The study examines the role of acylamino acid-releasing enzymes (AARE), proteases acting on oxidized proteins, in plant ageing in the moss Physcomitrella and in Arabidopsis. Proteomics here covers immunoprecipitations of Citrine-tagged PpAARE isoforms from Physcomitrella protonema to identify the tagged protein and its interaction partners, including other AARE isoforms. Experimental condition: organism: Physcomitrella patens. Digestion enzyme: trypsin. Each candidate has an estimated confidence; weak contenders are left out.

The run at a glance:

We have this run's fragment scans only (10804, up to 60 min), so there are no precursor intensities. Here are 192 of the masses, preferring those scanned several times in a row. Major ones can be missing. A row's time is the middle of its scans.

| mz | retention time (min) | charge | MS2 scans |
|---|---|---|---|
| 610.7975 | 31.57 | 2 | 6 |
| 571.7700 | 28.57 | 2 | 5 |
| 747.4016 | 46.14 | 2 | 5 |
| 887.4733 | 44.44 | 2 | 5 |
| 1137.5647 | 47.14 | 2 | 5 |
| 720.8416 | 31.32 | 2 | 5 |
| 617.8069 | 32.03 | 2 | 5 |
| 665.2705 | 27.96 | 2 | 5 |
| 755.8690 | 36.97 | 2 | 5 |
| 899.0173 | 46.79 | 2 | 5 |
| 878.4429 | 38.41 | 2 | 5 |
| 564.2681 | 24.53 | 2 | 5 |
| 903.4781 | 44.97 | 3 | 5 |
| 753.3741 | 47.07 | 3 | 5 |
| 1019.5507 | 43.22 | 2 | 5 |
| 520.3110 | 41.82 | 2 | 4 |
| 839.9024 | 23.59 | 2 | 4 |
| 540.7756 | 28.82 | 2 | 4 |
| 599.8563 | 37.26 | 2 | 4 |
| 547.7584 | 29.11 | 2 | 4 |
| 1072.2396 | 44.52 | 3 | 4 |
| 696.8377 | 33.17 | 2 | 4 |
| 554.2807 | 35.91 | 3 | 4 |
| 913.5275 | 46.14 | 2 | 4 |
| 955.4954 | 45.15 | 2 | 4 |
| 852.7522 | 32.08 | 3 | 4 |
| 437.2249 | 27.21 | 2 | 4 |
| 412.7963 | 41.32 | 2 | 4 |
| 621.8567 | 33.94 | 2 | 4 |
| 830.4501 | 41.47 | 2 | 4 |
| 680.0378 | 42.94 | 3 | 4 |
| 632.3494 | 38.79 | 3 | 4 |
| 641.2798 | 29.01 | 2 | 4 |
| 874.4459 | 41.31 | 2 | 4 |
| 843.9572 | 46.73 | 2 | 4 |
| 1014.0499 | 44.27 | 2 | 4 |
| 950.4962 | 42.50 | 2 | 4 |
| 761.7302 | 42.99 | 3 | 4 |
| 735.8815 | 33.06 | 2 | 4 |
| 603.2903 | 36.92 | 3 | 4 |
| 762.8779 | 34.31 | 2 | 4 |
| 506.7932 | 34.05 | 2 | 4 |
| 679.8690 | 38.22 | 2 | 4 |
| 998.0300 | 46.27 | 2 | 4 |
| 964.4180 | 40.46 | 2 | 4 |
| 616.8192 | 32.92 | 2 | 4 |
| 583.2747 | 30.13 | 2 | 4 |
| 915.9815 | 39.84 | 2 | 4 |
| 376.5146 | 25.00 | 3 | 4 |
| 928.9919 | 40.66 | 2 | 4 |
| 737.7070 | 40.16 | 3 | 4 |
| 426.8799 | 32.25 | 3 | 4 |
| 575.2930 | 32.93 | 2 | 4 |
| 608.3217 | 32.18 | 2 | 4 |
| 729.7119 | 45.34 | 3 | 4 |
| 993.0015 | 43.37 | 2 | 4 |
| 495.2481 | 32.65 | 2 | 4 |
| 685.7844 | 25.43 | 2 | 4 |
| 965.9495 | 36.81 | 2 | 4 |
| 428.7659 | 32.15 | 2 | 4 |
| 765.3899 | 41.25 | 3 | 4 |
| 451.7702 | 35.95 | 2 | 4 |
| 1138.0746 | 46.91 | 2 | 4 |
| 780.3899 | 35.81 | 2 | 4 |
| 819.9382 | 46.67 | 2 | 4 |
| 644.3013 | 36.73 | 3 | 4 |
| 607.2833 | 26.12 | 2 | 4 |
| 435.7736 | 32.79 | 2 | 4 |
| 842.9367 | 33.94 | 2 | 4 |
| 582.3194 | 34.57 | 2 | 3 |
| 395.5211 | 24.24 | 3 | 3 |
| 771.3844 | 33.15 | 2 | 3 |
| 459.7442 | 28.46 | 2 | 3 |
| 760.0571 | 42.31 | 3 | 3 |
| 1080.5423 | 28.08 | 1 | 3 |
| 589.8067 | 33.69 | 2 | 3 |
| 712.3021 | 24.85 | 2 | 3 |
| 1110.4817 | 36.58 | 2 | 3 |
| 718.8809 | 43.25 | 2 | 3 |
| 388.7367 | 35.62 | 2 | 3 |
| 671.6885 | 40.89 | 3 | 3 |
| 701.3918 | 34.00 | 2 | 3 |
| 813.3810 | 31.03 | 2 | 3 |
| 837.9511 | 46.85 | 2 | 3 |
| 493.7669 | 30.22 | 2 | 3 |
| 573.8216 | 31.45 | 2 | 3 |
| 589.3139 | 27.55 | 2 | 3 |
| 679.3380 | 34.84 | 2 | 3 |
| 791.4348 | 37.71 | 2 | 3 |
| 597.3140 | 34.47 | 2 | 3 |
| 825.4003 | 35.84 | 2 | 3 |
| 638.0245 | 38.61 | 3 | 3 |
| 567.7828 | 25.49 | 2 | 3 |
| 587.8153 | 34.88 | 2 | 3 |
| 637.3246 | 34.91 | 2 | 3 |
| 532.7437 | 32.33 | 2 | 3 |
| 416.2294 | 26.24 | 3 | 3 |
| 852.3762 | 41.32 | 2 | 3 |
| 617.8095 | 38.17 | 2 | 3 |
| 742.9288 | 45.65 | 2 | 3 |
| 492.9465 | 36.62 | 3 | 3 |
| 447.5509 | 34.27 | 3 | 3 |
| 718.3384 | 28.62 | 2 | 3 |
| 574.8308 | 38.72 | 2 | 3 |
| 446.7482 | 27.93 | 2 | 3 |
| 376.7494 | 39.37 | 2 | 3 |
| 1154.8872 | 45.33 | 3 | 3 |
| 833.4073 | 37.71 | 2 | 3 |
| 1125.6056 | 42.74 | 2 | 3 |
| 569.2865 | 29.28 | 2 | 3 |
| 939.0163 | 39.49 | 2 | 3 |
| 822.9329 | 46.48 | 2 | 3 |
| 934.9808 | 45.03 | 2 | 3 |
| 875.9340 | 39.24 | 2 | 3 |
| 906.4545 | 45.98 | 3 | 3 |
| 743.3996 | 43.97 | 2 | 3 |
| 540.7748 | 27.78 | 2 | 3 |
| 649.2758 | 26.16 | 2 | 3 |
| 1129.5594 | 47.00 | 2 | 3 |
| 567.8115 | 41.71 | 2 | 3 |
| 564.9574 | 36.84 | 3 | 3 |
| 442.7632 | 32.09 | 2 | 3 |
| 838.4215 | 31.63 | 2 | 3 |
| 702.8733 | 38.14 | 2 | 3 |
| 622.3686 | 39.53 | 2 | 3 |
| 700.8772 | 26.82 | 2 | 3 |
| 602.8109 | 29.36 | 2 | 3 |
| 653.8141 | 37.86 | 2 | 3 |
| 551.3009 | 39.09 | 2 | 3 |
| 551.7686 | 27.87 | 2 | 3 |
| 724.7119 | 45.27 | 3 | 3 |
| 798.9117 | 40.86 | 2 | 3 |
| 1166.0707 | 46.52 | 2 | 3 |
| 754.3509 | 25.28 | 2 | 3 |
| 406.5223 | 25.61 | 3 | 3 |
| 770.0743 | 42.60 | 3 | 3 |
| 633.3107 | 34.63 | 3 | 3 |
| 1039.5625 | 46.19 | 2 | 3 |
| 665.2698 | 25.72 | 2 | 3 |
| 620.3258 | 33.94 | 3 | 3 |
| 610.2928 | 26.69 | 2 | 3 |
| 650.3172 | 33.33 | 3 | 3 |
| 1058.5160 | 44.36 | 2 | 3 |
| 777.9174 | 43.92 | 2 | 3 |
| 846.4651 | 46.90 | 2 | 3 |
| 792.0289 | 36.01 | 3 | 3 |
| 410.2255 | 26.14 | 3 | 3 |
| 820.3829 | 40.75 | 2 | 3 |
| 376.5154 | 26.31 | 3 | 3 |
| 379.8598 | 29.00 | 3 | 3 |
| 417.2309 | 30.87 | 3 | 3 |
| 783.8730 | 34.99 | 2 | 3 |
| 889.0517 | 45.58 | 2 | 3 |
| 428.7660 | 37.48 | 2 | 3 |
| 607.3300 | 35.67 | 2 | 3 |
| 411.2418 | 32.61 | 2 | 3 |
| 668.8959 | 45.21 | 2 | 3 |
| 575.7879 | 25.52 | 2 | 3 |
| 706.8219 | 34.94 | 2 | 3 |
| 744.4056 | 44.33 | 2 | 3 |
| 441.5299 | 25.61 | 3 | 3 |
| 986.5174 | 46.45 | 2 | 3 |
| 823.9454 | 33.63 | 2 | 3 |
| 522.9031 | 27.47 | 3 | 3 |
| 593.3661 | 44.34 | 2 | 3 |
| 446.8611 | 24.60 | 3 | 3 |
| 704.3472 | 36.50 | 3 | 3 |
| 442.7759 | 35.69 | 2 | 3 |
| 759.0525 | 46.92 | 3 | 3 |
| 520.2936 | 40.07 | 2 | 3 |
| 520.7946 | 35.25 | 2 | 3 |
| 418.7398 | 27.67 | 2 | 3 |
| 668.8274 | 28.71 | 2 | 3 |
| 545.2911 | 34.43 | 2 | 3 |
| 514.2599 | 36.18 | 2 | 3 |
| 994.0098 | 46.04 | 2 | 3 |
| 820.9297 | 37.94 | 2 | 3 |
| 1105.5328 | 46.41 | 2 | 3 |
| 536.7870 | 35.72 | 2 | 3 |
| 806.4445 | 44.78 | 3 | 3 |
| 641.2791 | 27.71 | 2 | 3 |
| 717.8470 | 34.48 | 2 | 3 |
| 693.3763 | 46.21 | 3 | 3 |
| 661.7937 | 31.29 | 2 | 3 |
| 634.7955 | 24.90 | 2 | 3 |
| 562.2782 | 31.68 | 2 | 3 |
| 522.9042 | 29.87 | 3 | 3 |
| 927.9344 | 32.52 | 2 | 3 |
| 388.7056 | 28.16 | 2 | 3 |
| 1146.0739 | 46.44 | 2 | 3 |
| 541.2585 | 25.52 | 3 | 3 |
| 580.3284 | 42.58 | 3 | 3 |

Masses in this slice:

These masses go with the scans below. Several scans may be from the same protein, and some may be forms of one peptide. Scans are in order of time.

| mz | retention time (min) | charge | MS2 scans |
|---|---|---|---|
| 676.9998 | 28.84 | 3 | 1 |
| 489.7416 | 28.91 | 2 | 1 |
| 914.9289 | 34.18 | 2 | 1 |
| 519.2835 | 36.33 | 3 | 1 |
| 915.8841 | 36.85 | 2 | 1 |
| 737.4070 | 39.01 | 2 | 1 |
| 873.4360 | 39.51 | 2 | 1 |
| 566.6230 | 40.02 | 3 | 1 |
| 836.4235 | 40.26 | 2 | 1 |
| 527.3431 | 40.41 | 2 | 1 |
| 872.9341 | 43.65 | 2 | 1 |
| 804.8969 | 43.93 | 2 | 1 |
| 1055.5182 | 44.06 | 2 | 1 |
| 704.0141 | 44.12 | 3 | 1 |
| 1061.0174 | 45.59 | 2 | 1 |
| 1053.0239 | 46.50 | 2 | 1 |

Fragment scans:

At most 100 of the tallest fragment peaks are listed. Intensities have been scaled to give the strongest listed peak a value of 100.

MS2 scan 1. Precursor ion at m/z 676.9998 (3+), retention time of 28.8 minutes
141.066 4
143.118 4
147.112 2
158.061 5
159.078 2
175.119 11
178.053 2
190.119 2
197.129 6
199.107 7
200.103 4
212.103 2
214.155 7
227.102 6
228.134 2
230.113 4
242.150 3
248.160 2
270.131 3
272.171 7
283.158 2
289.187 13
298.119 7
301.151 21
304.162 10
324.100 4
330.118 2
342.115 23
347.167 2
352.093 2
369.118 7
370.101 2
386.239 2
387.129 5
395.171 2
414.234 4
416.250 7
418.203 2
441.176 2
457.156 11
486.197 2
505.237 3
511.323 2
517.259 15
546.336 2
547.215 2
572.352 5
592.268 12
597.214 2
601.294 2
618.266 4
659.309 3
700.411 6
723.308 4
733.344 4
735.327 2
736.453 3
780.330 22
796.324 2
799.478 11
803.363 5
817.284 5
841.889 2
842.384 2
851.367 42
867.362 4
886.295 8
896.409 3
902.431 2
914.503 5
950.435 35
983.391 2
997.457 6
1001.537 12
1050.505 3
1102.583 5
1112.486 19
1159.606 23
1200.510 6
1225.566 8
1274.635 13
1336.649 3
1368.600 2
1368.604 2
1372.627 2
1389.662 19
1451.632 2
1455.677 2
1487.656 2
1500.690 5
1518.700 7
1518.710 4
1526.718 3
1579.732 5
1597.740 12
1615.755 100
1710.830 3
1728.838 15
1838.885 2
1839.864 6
First choice: TAQLPEDDGTSDVQRPATK
Confidence in the match: very strong
From: Phosphoglycerate kinase (LOC112290663, A0A7I4AIP7, Physcomitrium patens)
Assignments:
m/z 1615.755: y15
m/z 1159.606: y11
m/z 301.151: b3
m/z 1389.662: y13
m/z 1728.838: y16
m/z 1274.635: y12
m/z 1597.740: y15-H2O
m/z 1001.537: y9
m/z 799.478: y7
m/z 457.156: internal-PEDD
m/z 416.250: y4
m/z 1518.700: y14
m/z 700.411: y6
m/z 1839.864: y17-NH3
m/z 914.503: y8
m/z 572.352: y5
m/z 1500.690: y14-H2O
m/z 1102.583: y10
m/z 414.234: b4
m/z 1710.830: y16-H2O
m/z 147.112: y1
m/z 248.160: y2
m/z 386.239: a4
m/z 1838.885: y17-H2O
m/z 1372.627: y13-NH3

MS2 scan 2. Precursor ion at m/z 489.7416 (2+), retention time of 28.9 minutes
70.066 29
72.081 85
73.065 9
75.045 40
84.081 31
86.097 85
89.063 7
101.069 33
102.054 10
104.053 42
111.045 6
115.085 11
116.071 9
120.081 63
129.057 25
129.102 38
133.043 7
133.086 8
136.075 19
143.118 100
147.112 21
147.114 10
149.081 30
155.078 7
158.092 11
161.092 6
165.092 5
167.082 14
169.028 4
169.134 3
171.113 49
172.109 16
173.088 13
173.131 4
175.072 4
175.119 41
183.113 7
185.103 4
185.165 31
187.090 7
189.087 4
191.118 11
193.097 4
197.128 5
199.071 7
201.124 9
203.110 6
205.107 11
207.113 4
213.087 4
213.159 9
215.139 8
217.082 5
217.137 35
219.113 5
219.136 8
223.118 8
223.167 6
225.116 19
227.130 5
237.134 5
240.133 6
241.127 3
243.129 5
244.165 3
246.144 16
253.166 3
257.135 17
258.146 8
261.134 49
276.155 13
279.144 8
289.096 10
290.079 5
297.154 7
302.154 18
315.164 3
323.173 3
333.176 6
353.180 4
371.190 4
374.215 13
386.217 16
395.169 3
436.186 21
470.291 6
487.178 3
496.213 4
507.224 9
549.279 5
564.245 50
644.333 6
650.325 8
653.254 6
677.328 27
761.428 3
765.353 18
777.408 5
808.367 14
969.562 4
First choice: AVMIGAC(cam)EK
Confidence in the match: very strong
From: DNA damage-binding protein 1 (LOC112289677, A0A2K1JQD1, Physcomitrium patens)
Assignments:
m/z 143.118: a2
m/z 86.097: immonium L/I
m/z 72.081: immonium V
m/z 564.245: y5
m/z 171.113: b2
m/z 104.053: immonium M
m/z 129.102: y1-H2O
m/z 84.081: immonium K-NH3
m/z 677.328: y6
m/z 147.112: y1
m/z 436.186: y3
m/z 302.154: b3
m/z 808.367: y7
m/z 276.155: y2
m/z 289.096: internal-GAC(cam)
m/z 102.054: immonium E
m/z 507.224: y4
m/z 258.146: y2-H2O
m/z 133.043: immonium C(cam)

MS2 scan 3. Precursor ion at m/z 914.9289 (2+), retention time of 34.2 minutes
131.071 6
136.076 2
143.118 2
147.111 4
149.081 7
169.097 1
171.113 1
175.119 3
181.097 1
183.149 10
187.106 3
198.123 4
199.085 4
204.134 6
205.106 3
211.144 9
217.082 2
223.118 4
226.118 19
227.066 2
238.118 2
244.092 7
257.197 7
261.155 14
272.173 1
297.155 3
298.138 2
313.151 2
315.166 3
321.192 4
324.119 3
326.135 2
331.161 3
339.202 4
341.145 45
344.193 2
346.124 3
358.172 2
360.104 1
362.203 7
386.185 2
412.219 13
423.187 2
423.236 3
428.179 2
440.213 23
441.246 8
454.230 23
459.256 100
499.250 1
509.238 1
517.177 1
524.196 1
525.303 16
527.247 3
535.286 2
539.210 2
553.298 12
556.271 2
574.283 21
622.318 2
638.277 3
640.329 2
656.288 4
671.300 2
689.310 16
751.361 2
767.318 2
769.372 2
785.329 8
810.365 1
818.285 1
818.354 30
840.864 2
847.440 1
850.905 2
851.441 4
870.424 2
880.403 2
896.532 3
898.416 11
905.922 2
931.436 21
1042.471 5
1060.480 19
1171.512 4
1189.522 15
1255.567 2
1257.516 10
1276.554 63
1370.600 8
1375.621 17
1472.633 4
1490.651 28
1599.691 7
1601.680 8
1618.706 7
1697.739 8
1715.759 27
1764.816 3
First choice: LPQDVSEEIEDDPTGGK
Confidence in the match: very strong
From: DNA damage-binding protein 1 (LOC112289677, A0A2K1JQD1, Physcomitrium patens)
Assignments:
m/z 459.256: y5
m/z 1276.554: y12
m/z 341.145: internal-PQD
m/z 818.354: y8
m/z 1490.651: y14
m/z 1715.759: y16
m/z 454.230: b4
m/z 440.213: internal-PQDV
m/z 574.283: y6
m/z 931.436: y9
m/z 226.118: internal-PQ
m/z 1060.480: y10
m/z 1375.621: y13
m/z 525.303: a5
m/z 689.310: y7
m/z 1189.522: y11
m/z 261.155: y3
m/z 553.298: b5
m/z 898.416: b8
m/z 183.149: a2
m/z 211.144: b2
m/z 1601.680: y15-NH3
m/z 441.246: y5-H2O
m/z 1697.739: y16-H2O
m/z 1370.600: b12
m/z 362.203: y4
m/z 244.092: internal-QD
m/z 1618.706: y15
m/z 204.134: y2
m/z 1042.471: y10-H2O
m/z 1472.633: y14-H2O
m/z 339.202: b3
m/z 656.288: internal-PQDVSE
m/z 198.123: internal-PQ-CO
m/z 147.111: y1
m/z 1171.512: y11-H2O
m/z 321.192: b3-H2O
m/z 346.124: internal-SEE
m/z 527.247: internal-PQDVS
m/z 187.106: y2-NH3
m/z 344.193: y4-H2O
m/z 313.151: internal-PTGG
m/z 640.329: b6
m/z 217.082: internal-SE
m/z 769.372: b7
m/z 556.271: y6-H2O
m/z 870.424: a8
m/z 751.361: b7-H2O
m/z 880.403: b8-H2O
m/z 1255.567: b11
m/z 671.300: y7-H2O
m/z 622.318: b6-H2O
m/z 905.922: parent-H2O++
m/z 535.286: b5-H2O
m/z 360.104: internal-EDD

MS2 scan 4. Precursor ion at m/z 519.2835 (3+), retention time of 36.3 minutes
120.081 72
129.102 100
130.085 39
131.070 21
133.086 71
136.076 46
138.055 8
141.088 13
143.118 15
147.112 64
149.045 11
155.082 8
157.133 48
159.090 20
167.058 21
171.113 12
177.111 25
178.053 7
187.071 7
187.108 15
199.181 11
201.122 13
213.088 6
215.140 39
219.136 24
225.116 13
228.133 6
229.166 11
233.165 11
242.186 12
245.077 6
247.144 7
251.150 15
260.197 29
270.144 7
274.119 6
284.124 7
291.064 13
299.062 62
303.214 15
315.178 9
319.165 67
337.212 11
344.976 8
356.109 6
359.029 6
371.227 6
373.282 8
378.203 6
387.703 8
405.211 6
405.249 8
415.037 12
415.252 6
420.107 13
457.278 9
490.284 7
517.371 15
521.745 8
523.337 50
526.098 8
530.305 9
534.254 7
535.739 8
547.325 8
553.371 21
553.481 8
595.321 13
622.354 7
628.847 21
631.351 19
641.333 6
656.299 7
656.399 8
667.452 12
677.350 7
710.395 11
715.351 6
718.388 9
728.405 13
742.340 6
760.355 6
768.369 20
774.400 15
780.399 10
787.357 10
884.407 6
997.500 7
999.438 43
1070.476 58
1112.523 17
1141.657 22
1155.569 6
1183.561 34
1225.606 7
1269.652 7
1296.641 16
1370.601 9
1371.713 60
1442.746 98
First choice: IADDLDRTPGEILK
Confidence in the match: very strong
From: DNA damage-binding protein 1 (LOC112289677, A0A2K1JQD1, Physcomitrium patens)
Assignments:
m/z 129.102: y1-H2O
m/z 1442.746: y13
m/z 147.112: y1
m/z 1371.713: y12
m/z 157.133: a2
m/z 130.085: y1-NH3
m/z 1183.561: b11
m/z 260.197: y2
m/z 1141.657: y10
m/z 628.847: y11++
m/z 1296.641: b12
m/z 242.186: y2-H2O
m/z 457.278: y8++
m/z 373.282: y3
m/z 656.399: y6
m/z 677.350: y12-H2O++
m/z 997.500: b9
m/z 284.124: internal-PGE
m/z 1155.569: a11

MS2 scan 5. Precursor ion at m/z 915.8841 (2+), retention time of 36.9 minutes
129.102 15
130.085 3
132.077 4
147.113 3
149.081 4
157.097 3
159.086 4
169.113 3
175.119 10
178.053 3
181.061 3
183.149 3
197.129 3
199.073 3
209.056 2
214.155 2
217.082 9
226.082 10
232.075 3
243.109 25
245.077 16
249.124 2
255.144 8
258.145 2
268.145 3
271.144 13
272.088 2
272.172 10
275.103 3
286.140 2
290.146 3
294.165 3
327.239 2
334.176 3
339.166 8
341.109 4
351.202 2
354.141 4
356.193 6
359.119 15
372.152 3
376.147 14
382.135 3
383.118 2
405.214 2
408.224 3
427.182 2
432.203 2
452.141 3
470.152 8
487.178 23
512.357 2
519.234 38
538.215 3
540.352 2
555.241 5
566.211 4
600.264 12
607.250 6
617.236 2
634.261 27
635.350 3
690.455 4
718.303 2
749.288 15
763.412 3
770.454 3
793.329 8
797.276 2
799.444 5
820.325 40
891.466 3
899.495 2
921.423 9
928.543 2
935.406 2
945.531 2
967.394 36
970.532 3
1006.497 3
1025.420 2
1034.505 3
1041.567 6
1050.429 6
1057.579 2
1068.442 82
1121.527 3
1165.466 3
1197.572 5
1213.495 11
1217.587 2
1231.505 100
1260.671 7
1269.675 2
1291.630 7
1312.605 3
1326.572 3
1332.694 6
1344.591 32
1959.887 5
First choice: DENQLYTFADDSC(cam)PR
Confidence in the match: very strong
From: DNA damage-binding protein 1 (LOC112289677, A0A2K1JQD1, Physcomitrium patens)
Assignments:
m/z 1231.505: y10
m/z 1068.442: y9
m/z 820.325: y7
m/z 519.234: y4
m/z 967.394: y8
m/z 1344.591: y11
m/z 634.261: y5
m/z 243.109: internal-NQ
m/z 487.178: b4
m/z 245.077: b2
m/z 359.119: b3
m/z 749.288: y6
m/z 600.264: b5
m/z 1213.495: y10-H2O
m/z 175.119: y1
m/z 272.172: y2
m/z 217.082: a2
m/z 470.152: b4-NH3
m/z 255.144: y2-NH3
m/z 1050.429: y9-H2O
m/z 607.250: y10-H2O++
m/z 356.193: internal-NQL
m/z 354.141: internal-ENQ-H2O
m/z 341.109: b3-H2O
m/z 1326.572: y11-H2O
m/z 372.152: internal-ENQ
m/z 249.124: internal-TF
m/z 617.236: y5-NH3
m/z 432.203: y3
Probably co-isolated: GIYAYGFEKPSAIQQR (2+), giving b3 334.176, b4 405.214, y7 799.444, y11 1260.671

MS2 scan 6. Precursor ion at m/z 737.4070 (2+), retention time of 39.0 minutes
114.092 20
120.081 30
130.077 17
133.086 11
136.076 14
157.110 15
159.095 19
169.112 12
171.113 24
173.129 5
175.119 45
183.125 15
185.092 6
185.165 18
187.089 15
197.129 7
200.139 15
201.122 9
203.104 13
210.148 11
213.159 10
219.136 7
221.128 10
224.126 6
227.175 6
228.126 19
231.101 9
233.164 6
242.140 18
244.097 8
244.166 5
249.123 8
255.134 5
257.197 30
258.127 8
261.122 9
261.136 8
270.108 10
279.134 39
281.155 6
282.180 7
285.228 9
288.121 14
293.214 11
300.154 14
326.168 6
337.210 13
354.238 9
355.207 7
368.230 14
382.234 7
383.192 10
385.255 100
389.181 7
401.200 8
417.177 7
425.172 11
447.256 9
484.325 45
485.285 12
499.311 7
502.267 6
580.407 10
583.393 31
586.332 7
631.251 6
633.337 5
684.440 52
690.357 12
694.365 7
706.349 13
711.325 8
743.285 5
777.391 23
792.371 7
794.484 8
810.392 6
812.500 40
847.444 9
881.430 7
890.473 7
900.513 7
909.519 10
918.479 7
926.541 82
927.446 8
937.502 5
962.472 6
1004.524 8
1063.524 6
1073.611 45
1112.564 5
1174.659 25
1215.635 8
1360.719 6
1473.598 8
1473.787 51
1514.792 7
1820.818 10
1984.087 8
First choice: LGETFNQTVVPLR
Confidence in the match: very strong
From: DNA damage-binding protein 1 (LOC112289677, A0A2K1JQD1, Physcomitrium patens)
Assignments:
m/z 385.255: y3
m/z 926.541: y8
m/z 684.440: y6
m/z 1073.611: y9
m/z 175.119: y1
m/z 484.325: y4
m/z 812.500: y7
m/z 583.393: y5
m/z 120.081: immonium F
m/z 1174.659: y10
m/z 171.113: b2
m/z 157.110: y1-H2O
m/z 288.121: internal-GET
m/z 368.230: y3-NH3
m/z 300.154: b3
m/z 383.192: b4-H2O
m/z 221.128: internal-TF-CO
m/z 909.519: y8-NH3
m/z 270.108: internal-GET-H2O
m/z 201.122: internal-TV
m/z 249.123: internal-TF
m/z 401.200: b4
m/z 794.484: y7-H2O
m/z 197.129: internal-VP
m/z 1360.719: y12
m/z 173.129: internal-TV-CO

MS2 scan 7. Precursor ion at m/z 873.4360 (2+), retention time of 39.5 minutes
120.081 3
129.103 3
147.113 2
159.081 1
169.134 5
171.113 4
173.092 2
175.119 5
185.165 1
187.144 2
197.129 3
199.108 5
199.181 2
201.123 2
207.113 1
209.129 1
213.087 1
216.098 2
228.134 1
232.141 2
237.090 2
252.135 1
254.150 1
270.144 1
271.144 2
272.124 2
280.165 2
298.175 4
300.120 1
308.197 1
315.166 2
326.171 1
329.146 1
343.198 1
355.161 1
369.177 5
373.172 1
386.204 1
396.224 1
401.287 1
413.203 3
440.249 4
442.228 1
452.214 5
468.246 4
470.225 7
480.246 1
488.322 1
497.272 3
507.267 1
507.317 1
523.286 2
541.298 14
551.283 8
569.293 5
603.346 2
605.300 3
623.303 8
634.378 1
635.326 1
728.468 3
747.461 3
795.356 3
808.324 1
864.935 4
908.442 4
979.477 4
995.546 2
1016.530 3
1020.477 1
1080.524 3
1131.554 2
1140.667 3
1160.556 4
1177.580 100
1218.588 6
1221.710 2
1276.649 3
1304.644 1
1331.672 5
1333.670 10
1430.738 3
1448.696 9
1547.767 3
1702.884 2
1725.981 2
First choice: TPVDGVPTALC(cam)QFQGR
Confidence in the match: very strong
From: DNA damage-binding protein 1 (LOC112289677, A0A2K1JQD1, Physcomitrium patens)
Assignments:
m/z 1177.580: y10
m/z 541.298: a6
m/z 1333.670: y12
m/z 1448.696: y13
m/z 551.283: b6-H2O
m/z 470.225: b5
m/z 569.293: b6
m/z 175.119: y1
m/z 369.177: internal-PVDG
m/z 199.108: b2
m/z 169.134: internal-PV-CO
m/z 452.214: b5-H2O
m/z 1160.556: y10-NH3
m/z 171.113: a2
m/z 979.477: y8
m/z 908.442: y7
m/z 298.175: b3
m/z 468.246: internal-PVDGV
m/z 1080.524: y9
m/z 795.356: y6
m/z 1547.767: y14
m/z 120.081: immonium F
m/z 413.203: b4
m/z 1276.649: y11
m/z 197.129: internal-PV
m/z 272.124: internal-VDG
m/z 232.141: y2
m/z 173.092: internal-TA
m/z 280.165: b3-H2O
m/z 635.326: y5
m/z 270.144: internal-PTA
m/z 442.228: a5
m/z 507.267: y4
m/z 252.135: internal-PTA-H2O
m/z 254.150: internal-GVP

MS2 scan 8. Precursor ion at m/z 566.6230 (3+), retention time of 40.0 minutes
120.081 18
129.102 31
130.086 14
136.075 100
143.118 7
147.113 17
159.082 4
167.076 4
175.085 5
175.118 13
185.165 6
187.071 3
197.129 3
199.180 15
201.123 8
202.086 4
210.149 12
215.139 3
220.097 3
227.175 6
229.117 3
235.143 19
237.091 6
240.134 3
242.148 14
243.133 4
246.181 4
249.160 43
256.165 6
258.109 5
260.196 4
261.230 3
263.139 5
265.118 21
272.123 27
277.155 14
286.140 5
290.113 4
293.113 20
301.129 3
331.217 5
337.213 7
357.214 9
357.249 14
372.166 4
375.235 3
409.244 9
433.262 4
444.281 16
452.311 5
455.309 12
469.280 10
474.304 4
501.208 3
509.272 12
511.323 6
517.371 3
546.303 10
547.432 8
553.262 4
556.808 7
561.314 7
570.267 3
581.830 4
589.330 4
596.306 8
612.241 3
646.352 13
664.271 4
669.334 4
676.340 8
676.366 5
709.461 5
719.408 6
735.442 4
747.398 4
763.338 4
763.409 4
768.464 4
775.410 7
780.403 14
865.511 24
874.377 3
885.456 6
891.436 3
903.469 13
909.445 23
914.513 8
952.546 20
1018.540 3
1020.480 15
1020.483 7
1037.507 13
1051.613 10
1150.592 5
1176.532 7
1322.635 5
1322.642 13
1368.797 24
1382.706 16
First choice: IYVGDIQESFHYVK
Confidence in the match: very strong
From: DNA damage-binding protein 1 (LOC112289677, A0A2K1JQD1, Physcomitrium patens)
Assignments:
m/z 136.075: immonium Y
m/z 249.160: a2
m/z 129.102: y1-H2O
m/z 272.123: internal-VGD
m/z 909.445: y7
m/z 120.081: immonium F
m/z 147.113: y1
m/z 1020.480: y8-NH3
m/z 780.403: y6
m/z 130.086: y1-NH3
m/z 277.155: b2
m/z 1037.507: y8
m/z 546.303: y4
m/z 409.244: y3
m/z 676.340: y5-NH3
m/z 1150.592: y9
m/z 286.140: internal-GDI
m/z 1322.635: y11
m/z 246.181: y2
m/z 372.166: internal-SFH
m/z 501.208: internal-ESFH
m/z 891.436: y7-H2O
Probably co-isolated: YELLQVSPPKADPLK (3+), giving y2 260.196, b2 293.113, y3 357.249, y7 768.464, y8 865.511, y9 952.546, y10 1051.613

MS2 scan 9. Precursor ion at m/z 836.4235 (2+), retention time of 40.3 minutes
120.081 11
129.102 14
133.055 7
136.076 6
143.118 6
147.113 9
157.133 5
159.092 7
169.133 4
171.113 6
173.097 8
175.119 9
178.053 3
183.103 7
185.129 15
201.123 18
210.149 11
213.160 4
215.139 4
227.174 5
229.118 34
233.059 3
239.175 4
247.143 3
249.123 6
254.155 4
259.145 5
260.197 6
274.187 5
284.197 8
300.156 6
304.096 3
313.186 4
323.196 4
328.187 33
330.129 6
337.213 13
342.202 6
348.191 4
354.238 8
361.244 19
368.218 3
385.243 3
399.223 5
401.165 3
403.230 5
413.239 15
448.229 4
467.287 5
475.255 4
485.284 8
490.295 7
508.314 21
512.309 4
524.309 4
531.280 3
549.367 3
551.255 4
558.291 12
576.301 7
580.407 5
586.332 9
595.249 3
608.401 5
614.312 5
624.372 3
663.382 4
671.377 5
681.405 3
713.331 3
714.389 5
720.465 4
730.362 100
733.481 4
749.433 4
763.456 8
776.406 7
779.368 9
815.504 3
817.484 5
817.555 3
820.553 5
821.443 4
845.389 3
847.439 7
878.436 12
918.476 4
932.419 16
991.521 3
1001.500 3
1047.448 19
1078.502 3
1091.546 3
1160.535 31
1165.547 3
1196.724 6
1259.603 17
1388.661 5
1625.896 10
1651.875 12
First choice: LAVEVLDSDPGQSWR
Confidence in the match: very strong
From: ABC transporter domain-containing protein (LOC112291235, A9T1J1, Physcomitrium patens)
Assignments:
m/z 730.362: y6
m/z 328.187: internal-VEV
m/z 1160.535: y10
m/z 1047.448: y9
m/z 1259.603: y11
m/z 932.419: y8
m/z 185.129: b2
m/z 413.239: b4
m/z 175.119: y1
m/z 284.197: b3
m/z 159.092: immonium W
m/z 300.156: internal-AVE
m/z 342.202: internal-EVL
m/z 399.223: internal-AVEV
m/z 157.133: a2
m/z 448.229: y3
m/z 512.309: b5
m/z 385.243: a4
m/z 845.389: y7
m/z 713.331: y6-NH3

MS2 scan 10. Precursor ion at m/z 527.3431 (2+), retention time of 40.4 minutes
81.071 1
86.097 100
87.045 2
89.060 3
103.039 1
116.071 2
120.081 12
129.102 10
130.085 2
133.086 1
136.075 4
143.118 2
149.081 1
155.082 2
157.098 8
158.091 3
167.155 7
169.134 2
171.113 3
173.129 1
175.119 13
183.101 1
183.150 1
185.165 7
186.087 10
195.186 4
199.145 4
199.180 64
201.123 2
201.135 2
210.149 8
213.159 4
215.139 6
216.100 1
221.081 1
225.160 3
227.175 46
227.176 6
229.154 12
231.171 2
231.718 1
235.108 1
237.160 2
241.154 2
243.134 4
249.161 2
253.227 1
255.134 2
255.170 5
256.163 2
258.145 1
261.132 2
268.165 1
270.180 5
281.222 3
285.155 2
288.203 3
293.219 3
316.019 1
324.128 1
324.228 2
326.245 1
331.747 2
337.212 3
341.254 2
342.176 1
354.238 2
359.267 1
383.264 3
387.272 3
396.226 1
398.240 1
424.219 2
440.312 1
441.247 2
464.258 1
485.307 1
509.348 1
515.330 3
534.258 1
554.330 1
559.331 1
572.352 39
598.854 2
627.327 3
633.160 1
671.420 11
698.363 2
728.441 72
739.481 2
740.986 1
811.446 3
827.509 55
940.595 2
First choice: LLVGVGQVLR
Confidence in the match: very strong
From: DNA damage-binding protein 1 (LOC112289677, A0A2K1JQD1, Physcomitrium patens)
Assignments:
m/z 86.097: immonium L/I
m/z 728.441: y7
m/z 199.180: a2
m/z 827.509: y8
m/z 227.175: b2
m/z 572.352: y5
m/z 175.119: y1
m/z 671.420: y6
m/z 186.087: internal-GQ
m/z 129.102: internal-VG-CO
m/z 157.098: internal-VG
m/z 185.165: internal-LV-CO
m/z 270.180: internal-LVG
m/z 213.159: internal-LV
m/z 387.272: y3
m/z 158.091: y1-NH3
m/z 288.203: y2
m/z 383.264: b4
m/z 515.330: y4
m/z 940.595: y9
m/z 256.163: internal-VGV
m/z 285.155: internal-VGQ
m/z 326.245: b3
m/z 398.240: internal-GQVL
m/z 342.176: internal-GVGQ

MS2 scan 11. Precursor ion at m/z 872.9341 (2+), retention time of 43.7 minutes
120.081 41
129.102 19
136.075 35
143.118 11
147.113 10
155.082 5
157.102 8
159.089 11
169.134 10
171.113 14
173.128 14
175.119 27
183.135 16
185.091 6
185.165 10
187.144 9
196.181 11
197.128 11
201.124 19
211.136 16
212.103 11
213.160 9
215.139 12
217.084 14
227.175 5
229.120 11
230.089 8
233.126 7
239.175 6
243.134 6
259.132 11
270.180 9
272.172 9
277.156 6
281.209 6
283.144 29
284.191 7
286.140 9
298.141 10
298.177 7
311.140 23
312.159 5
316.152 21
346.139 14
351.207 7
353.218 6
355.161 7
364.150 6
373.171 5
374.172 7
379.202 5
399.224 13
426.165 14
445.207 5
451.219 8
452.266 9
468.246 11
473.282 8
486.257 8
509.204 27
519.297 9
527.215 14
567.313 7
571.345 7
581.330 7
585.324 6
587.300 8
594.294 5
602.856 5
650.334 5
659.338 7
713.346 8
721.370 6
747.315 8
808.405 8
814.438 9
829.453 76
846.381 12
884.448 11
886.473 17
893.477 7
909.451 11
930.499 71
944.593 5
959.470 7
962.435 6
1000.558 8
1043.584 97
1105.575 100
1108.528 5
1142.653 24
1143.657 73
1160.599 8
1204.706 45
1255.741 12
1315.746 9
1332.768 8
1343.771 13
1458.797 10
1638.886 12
First choice: YFDTIPVTSAMC(cam)VLK
Confidence in the match: very strong
From: DNA damage-binding protein 1 (LOC112289677, A0A2K1JQD1, Physcomitrium patens)
Assignments:
m/z 1105.575: y10
m/z 120.081: immonium F
m/z 136.075: immonium Y
m/z 283.144: a2
m/z 509.204: b4-H2O
m/z 311.140: b2
m/z 129.102: y1-H2O
m/z 346.139: internal-FDT-H2O
m/z 426.165: b3
m/z 527.215: b4
m/z 909.451: y8
m/z 147.113: y1
m/z 519.297: y4
m/z 808.405: y7
m/z 298.177: internal-PVT
m/z 364.150: internal-FDT
m/z 721.370: y6
m/z 650.334: y5

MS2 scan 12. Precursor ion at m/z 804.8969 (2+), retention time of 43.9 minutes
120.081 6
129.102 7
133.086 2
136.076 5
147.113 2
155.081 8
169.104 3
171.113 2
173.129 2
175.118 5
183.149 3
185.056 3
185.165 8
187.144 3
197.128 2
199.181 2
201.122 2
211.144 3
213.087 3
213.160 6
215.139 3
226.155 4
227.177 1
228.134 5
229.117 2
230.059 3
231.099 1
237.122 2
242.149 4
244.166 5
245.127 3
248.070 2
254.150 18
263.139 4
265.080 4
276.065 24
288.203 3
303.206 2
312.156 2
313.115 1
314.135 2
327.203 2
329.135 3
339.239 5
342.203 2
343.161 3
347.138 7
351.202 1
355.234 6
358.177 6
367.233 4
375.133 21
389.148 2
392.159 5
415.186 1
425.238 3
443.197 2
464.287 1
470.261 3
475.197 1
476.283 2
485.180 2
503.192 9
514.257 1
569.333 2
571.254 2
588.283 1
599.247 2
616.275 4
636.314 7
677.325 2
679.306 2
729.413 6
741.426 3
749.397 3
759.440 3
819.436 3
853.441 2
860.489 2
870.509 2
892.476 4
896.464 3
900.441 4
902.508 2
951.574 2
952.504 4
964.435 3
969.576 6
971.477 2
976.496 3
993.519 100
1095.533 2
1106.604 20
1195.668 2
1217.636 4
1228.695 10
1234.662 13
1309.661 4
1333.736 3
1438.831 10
First choice: C(cam)DVQLPFIC(cam)SLTR
Confidence in the match: very strong
From: Cell wall hydroxyproline-rich glycoprotein (LOC112279726, A0A2K1KXD6, Physcomitrium patens)
Assignments:
m/z 993.519: y8
m/z 276.065: b2
m/z 375.133: b3
m/z 1106.604: y9
m/z 1234.662: y10
m/z 503.192: b4
m/z 636.314: y5
m/z 347.138: a3
m/z 120.081: immonium F
m/z 175.118: y1
m/z 228.134: internal-VQ
m/z 242.149: internal-QL
m/z 616.275: b5
m/z 1217.636: y10-NH3
m/z 749.397: y6
m/z 896.464: y7
m/z 976.496: y8-NH3
m/z 1333.736: y11
m/z 211.144: internal-LP
m/z 187.144: internal-LT-CO
m/z 215.139: internal-LT
m/z 183.149: internal-LP-CO
m/z 245.127: internal-PF
m/z 343.161: internal-DVQ
m/z 248.070: a2
m/z 201.122: internal-SL
m/z 485.180: b4-H2O
m/z 197.128: internal-LT-H2O
m/z 476.283: y4
m/z 599.247: b5-NH3
m/z 173.129: internal-SL-CO
m/z 475.197: a4
m/z 588.283: a5
Probably co-isolated: LVETYPGVIPLPASIYKVPEPK (3+), giving y1 147.113, b2 213.160, y2 244.166, b3 342.203, y4 470.261, y5 569.333, y7 860.489, y11 1228.695, y13 1438.831

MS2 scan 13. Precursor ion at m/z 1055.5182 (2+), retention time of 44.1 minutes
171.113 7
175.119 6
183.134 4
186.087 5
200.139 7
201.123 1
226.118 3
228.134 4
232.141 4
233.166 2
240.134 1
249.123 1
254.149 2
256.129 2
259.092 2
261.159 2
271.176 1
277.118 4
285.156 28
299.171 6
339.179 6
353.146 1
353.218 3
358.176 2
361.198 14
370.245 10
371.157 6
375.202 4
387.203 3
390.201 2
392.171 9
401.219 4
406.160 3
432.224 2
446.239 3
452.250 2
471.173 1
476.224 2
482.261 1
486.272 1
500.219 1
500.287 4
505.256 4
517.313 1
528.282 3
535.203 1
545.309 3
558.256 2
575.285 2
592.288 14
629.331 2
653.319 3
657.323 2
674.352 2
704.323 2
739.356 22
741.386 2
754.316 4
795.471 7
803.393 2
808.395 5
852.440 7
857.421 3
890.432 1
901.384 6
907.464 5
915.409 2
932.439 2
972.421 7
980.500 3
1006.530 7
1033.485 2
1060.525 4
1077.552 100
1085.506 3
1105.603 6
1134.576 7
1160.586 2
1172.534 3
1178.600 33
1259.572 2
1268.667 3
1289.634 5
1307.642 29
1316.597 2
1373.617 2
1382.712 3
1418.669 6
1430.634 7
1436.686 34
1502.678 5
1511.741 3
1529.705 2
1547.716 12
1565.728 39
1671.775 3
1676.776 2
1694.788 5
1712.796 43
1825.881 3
First choice: VANIFEEETPQIFSLC(cam)GR
Confidence in the match: weak
Also possible: VANLFEEETPQIFSLC(cam)GR (weak)
These differ only by I and L, which have the same mass.
From: DNA damage-binding protein 1 (LOC112289677, A0A2K1JQD1, Physcomitrium patens)
Assignments under the best match:
m/z 1077.552: y9
m/z 1712.796: y14
m/z 1565.728: y13
m/z 1436.686: y12
m/z 1178.600: y10
m/z 1307.642: y11
m/z 285.156: b3
m/z 739.356: y6
m/z 592.288: y5
m/z 1547.716: y13-H2O
m/z 392.171: y3
m/z 852.440: y7
m/z 200.139: internal-NI-CO
m/z 171.113: b2
m/z 299.171: internal-ANI
m/z 1418.669: y12-H2O
m/z 175.119: y1
m/z 1289.634: y11-H2O
m/z 1694.788: y14-H2O
m/z 186.087: internal-AN
m/z 232.141: y2
m/z 375.202: internal-NIF
m/z 228.134: internal-NI
m/z 505.256: y4
m/z 1060.525: y9-NH3
m/z 277.118: internal-FE
m/z 1825.881: y15
m/z 446.239: internal-ANIF
m/z 545.309: b5
m/z 406.160: internal-FEE
m/z 980.500: y8
m/z 528.282: b5-NH3
m/z 1033.485: b9
m/z 674.352: b6
m/z 932.439: b8
m/z 1160.586: y10-H2O
m/z 261.159: internal-IF
m/z 657.323: b6-NH3
m/z 803.393: b7
m/z 259.092: internal-EE
m/z 915.409: b8-NH3
m/z 390.201: internal-IFE
m/z 233.166: internal-IF-CO
m/z 517.313: a5
m/z 535.203: internal-FEEE
m/z 201.123: internal-SL
m/z 249.123: internal-FE-CO
m/z 486.272: internal-PQIF
Probably co-isolated: GAPSSFATGLEASPASDIAGGGSSLAFYDDWR (3+), giving b3 226.118, y2 361.198, y3 476.224, y5 754.316, y6 901.384, y7 972.421, y8 1085.506, y9 1172.534, y10 1259.572, y11 1316.597, y12 1373.617, y13 1430.634

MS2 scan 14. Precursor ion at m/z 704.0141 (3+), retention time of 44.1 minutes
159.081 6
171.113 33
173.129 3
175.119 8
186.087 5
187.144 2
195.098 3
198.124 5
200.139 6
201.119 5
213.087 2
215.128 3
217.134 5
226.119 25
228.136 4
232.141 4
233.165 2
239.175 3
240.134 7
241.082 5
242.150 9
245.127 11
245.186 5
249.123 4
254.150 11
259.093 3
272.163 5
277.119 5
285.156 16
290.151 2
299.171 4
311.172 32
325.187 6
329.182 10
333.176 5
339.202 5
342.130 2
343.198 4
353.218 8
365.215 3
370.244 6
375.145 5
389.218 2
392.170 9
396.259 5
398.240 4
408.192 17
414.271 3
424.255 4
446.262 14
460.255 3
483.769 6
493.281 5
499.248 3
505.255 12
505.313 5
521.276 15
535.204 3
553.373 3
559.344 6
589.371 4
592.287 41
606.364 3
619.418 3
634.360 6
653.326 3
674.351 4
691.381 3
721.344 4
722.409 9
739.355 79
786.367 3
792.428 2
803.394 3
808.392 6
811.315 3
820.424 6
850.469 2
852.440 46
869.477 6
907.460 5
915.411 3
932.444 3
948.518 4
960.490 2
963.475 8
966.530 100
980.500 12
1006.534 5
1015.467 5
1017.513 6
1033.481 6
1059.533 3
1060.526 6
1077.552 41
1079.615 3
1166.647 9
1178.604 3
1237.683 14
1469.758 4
First choice: VANIFEEETPQIFSLC(cam)GR
Confidence in the match: weak
Also possible: VANLFEEETPQIFSLC(cam)GR (weak)
These differ only by I and L, which have the same mass.
From: DNA damage-binding protein 1 (LOC112289677, A0A2K1JQD1, Physcomitrium patens)
Assignments under the best match:
m/z 739.355: y6
m/z 852.440: y7
m/z 592.287: y5
m/z 1077.552: y9
m/z 171.113: b2
m/z 226.119: internal-PQ
m/z 285.156: b3
m/z 505.255: y4
m/z 980.500: y8
m/z 392.170: y3
m/z 175.119: y1
m/z 963.475: y8-NH3
m/z 200.139: internal-NI-CO
m/z 1033.481: b9
m/z 370.244: a4
m/z 1060.526: y9-NH3
m/z 375.145: y3-NH3
m/z 339.202: internal-PQI
m/z 277.119: internal-FE
m/z 241.082: internal-EE-H2O
m/z 1015.467: b9-H2O
m/z 186.087: internal-AN
m/z 198.124: internal-PQ-CO
m/z 299.171: internal-ANI
m/z 249.123: internal-FE-CO
m/z 228.136: internal-NI
m/z 674.351: b6
m/z 232.141: y2
m/z 398.240: b4
m/z 721.344: y6-H2O
m/z 1178.604: y10
m/z 932.444: b8
m/z 259.093: internal-EE
m/z 1059.533: y9-H2O
m/z 535.204: internal-FEEE
m/z 786.367: b7-NH3
m/z 803.394: b7
m/z 915.411: b8-NH3
m/z 389.218: internal-QIF
Probably co-isolated: AVASIPFYILGEK (2+), giving b3 242.150, b4 329.182, y3 333.176, y4 446.262, y5 559.344, y6 722.409, y7 869.477, y8 966.530, y9 1079.615, y10 1166.647, y11 1237.683

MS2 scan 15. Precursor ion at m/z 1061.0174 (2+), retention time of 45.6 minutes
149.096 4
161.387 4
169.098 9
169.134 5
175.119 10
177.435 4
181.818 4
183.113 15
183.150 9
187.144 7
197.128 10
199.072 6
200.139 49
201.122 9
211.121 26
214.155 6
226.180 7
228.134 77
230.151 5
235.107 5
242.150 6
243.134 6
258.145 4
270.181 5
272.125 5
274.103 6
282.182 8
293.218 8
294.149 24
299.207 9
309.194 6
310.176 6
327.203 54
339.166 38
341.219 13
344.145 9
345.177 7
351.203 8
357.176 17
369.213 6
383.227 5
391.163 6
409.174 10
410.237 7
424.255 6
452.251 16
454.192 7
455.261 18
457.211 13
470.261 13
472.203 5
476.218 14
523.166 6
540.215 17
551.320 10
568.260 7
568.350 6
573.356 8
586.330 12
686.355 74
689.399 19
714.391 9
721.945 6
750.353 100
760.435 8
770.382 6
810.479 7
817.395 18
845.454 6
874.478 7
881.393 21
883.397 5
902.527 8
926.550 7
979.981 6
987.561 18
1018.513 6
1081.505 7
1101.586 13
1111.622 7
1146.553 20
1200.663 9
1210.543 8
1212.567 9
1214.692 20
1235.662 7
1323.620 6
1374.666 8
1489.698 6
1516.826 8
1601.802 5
First choice: NLVQIDDIESLMPIMDM(ox)K
Confidence in the match: very strong
From: DNA damage-binding protein 1 (LOC112289677, A0A2K1JQD1, Physcomitrium patens)
Assignments:
m/z 750.353: y6
m/z 228.134: b2
m/z 686.355: y6-CH4SO
m/z 327.203: b3
m/z 200.139: a2
m/z 294.149: y2
m/z 881.393: y7
m/z 1146.553: y10-CH4SO
m/z 817.395: y7-CH4SO
m/z 455.261: b4
m/z 357.176: internal-QID
m/z 540.215: y4
m/z 476.218: y4-CH4SO
m/z 341.219: internal-LVQ
m/z 457.211: internal-PIMD
m/z 409.174: y3
m/z 551.320: b5-NH3
m/z 344.145: internal-IDD
m/z 299.207: a3
m/z 1374.666: y12-CH4SO
m/z 1210.543: y10
m/z 1081.505: y9
m/z 345.177: y3-CH4SO
m/z 1489.698: y13-CH4SO
m/z 568.350: b5
m/z 310.176: b3-NH3
m/z 391.163: y3-H2O
m/z 309.194: b3-H2O
m/z 472.203: internal-QIDD
m/z 230.151: y2-CH4SO

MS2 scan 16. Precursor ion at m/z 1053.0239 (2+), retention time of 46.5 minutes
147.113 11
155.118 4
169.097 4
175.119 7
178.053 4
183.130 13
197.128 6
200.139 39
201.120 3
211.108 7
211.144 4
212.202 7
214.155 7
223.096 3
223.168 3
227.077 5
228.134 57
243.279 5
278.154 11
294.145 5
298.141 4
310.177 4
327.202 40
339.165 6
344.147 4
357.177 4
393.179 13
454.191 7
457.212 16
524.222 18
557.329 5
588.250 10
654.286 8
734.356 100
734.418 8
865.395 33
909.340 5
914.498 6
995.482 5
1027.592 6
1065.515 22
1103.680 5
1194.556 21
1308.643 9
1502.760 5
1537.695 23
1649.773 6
Relative to scan 15, the neutral mass is about 15.99 Da lighter. The peaks in common include that scan's b2 and b3. Moved by the same mass: that scan's y2 to 278.154, y3 to 393.179, y4 to 524.222, y6 to 734.356, y7 to 865.395.
First choice: NLVQIDDIESLMPIMDMK
Confidence in the match: very strong
From: DNA damage-binding protein 1 (LOC112289677, A0A2K1JQD1, Physcomitrium patens)
Assignments:
m/z 734.356: y6
m/z 228.134: b2
m/z 327.202: b3
m/z 200.139: a2
m/z 865.395: y7
m/z 1537.695: y13
m/z 1065.515: y9
m/z 1194.556: y10
m/z 524.222: y4
m/z 457.212: internal-PIMD
m/z 393.179: y3
m/z 147.113: y1
m/z 278.154: y2
m/z 588.250: internal-PIMDM
m/z 211.108: b2-NH3
m/z 344.147: internal-IDD
m/z 310.177: b3-NH3
m/z 211.144: internal-PI
m/z 357.177: internal-QID

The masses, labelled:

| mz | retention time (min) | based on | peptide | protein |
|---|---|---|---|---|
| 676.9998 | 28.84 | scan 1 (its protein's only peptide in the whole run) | TAQLPEDDGTSDVQRPATK | Phosphoglycerate kinase (A0A7I4AIP7) (rests on one peptide) |
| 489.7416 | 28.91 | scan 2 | AVMIGAC(cam)EK | DNA damage-binding protein 1 (A0A2K1JQD1) |
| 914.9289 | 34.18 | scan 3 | LPQDVSEEIEDDPTGGK | DNA damage-binding protein 1 (A0A2K1JQD1) |
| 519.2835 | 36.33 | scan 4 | IADDLDRTPGEILK | DNA damage-binding protein 1 (A0A2K1JQD1) |
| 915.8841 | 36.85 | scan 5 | DENQLYTFADDSC(cam)PR | DNA damage-binding protein 1 (A0A2K1JQD1) |
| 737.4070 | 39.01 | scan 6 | LGETFNQTVVPLR | DNA damage-binding protein 1 (A0A2K1JQD1) |
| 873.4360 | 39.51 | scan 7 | TPVDGVPTALC(cam)QFQGR | DNA damage-binding protein 1 (A0A2K1JQD1) |
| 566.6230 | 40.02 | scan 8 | IYVGDIQESFHYVK | DNA damage-binding protein 1 (A0A2K1JQD1) |
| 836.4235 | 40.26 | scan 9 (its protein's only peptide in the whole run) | LAVEVLDSDPGQSWR | ABC transporter domain-containing protein (A9T1J1) (rests on one peptide) |
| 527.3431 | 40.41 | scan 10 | LLVGVGQVLR | DNA damage-binding protein 1 (A0A2K1JQD1) |
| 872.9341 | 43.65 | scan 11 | YFDTIPVTSAMC(cam)VLK | DNA damage-binding protein 1 (A0A2K1JQD1) |
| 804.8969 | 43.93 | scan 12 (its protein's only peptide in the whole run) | C(cam)DVQLPFIC(cam)SLTR | Cell wall hydroxyproline-rich glycoprotein (A0A2K1KXD6) (rests on one peptide) |
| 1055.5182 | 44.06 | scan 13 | VANIFEEETPQIFSLC(cam)GR (I or L uncertain) | DNA damage-binding protein 1 (A0A2K1JQD1) |
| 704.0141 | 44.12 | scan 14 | VANIFEEETPQIFSLC(cam)GR (I or L uncertain) | DNA damage-binding protein 1 (A0A2K1JQD1) |
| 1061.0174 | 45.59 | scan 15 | NLVQIDDIESLMPIMDM(ox)K | DNA damage-binding protein 1 (A0A2K1JQD1) |
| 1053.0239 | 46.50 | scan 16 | NLVQIDDIESLMPIMDMK | DNA damage-binding protein 1 (A0A2K1JQD1) |

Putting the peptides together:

- Scans 2, 3, 4, 5, 6, 7, 8, 10, 11, 13, 14, 15 and 16: 11 peptides of DNA damage-binding protein 1 (LOC112289677, A0A2K1JQD1, Physcomitrium patens). These scans cover residues 128-136, 326-340, 393-428, 766-778, 941-966, 998-1011, 1015-1029, 1056-1072 and 1191-1204 of its 1214 residues.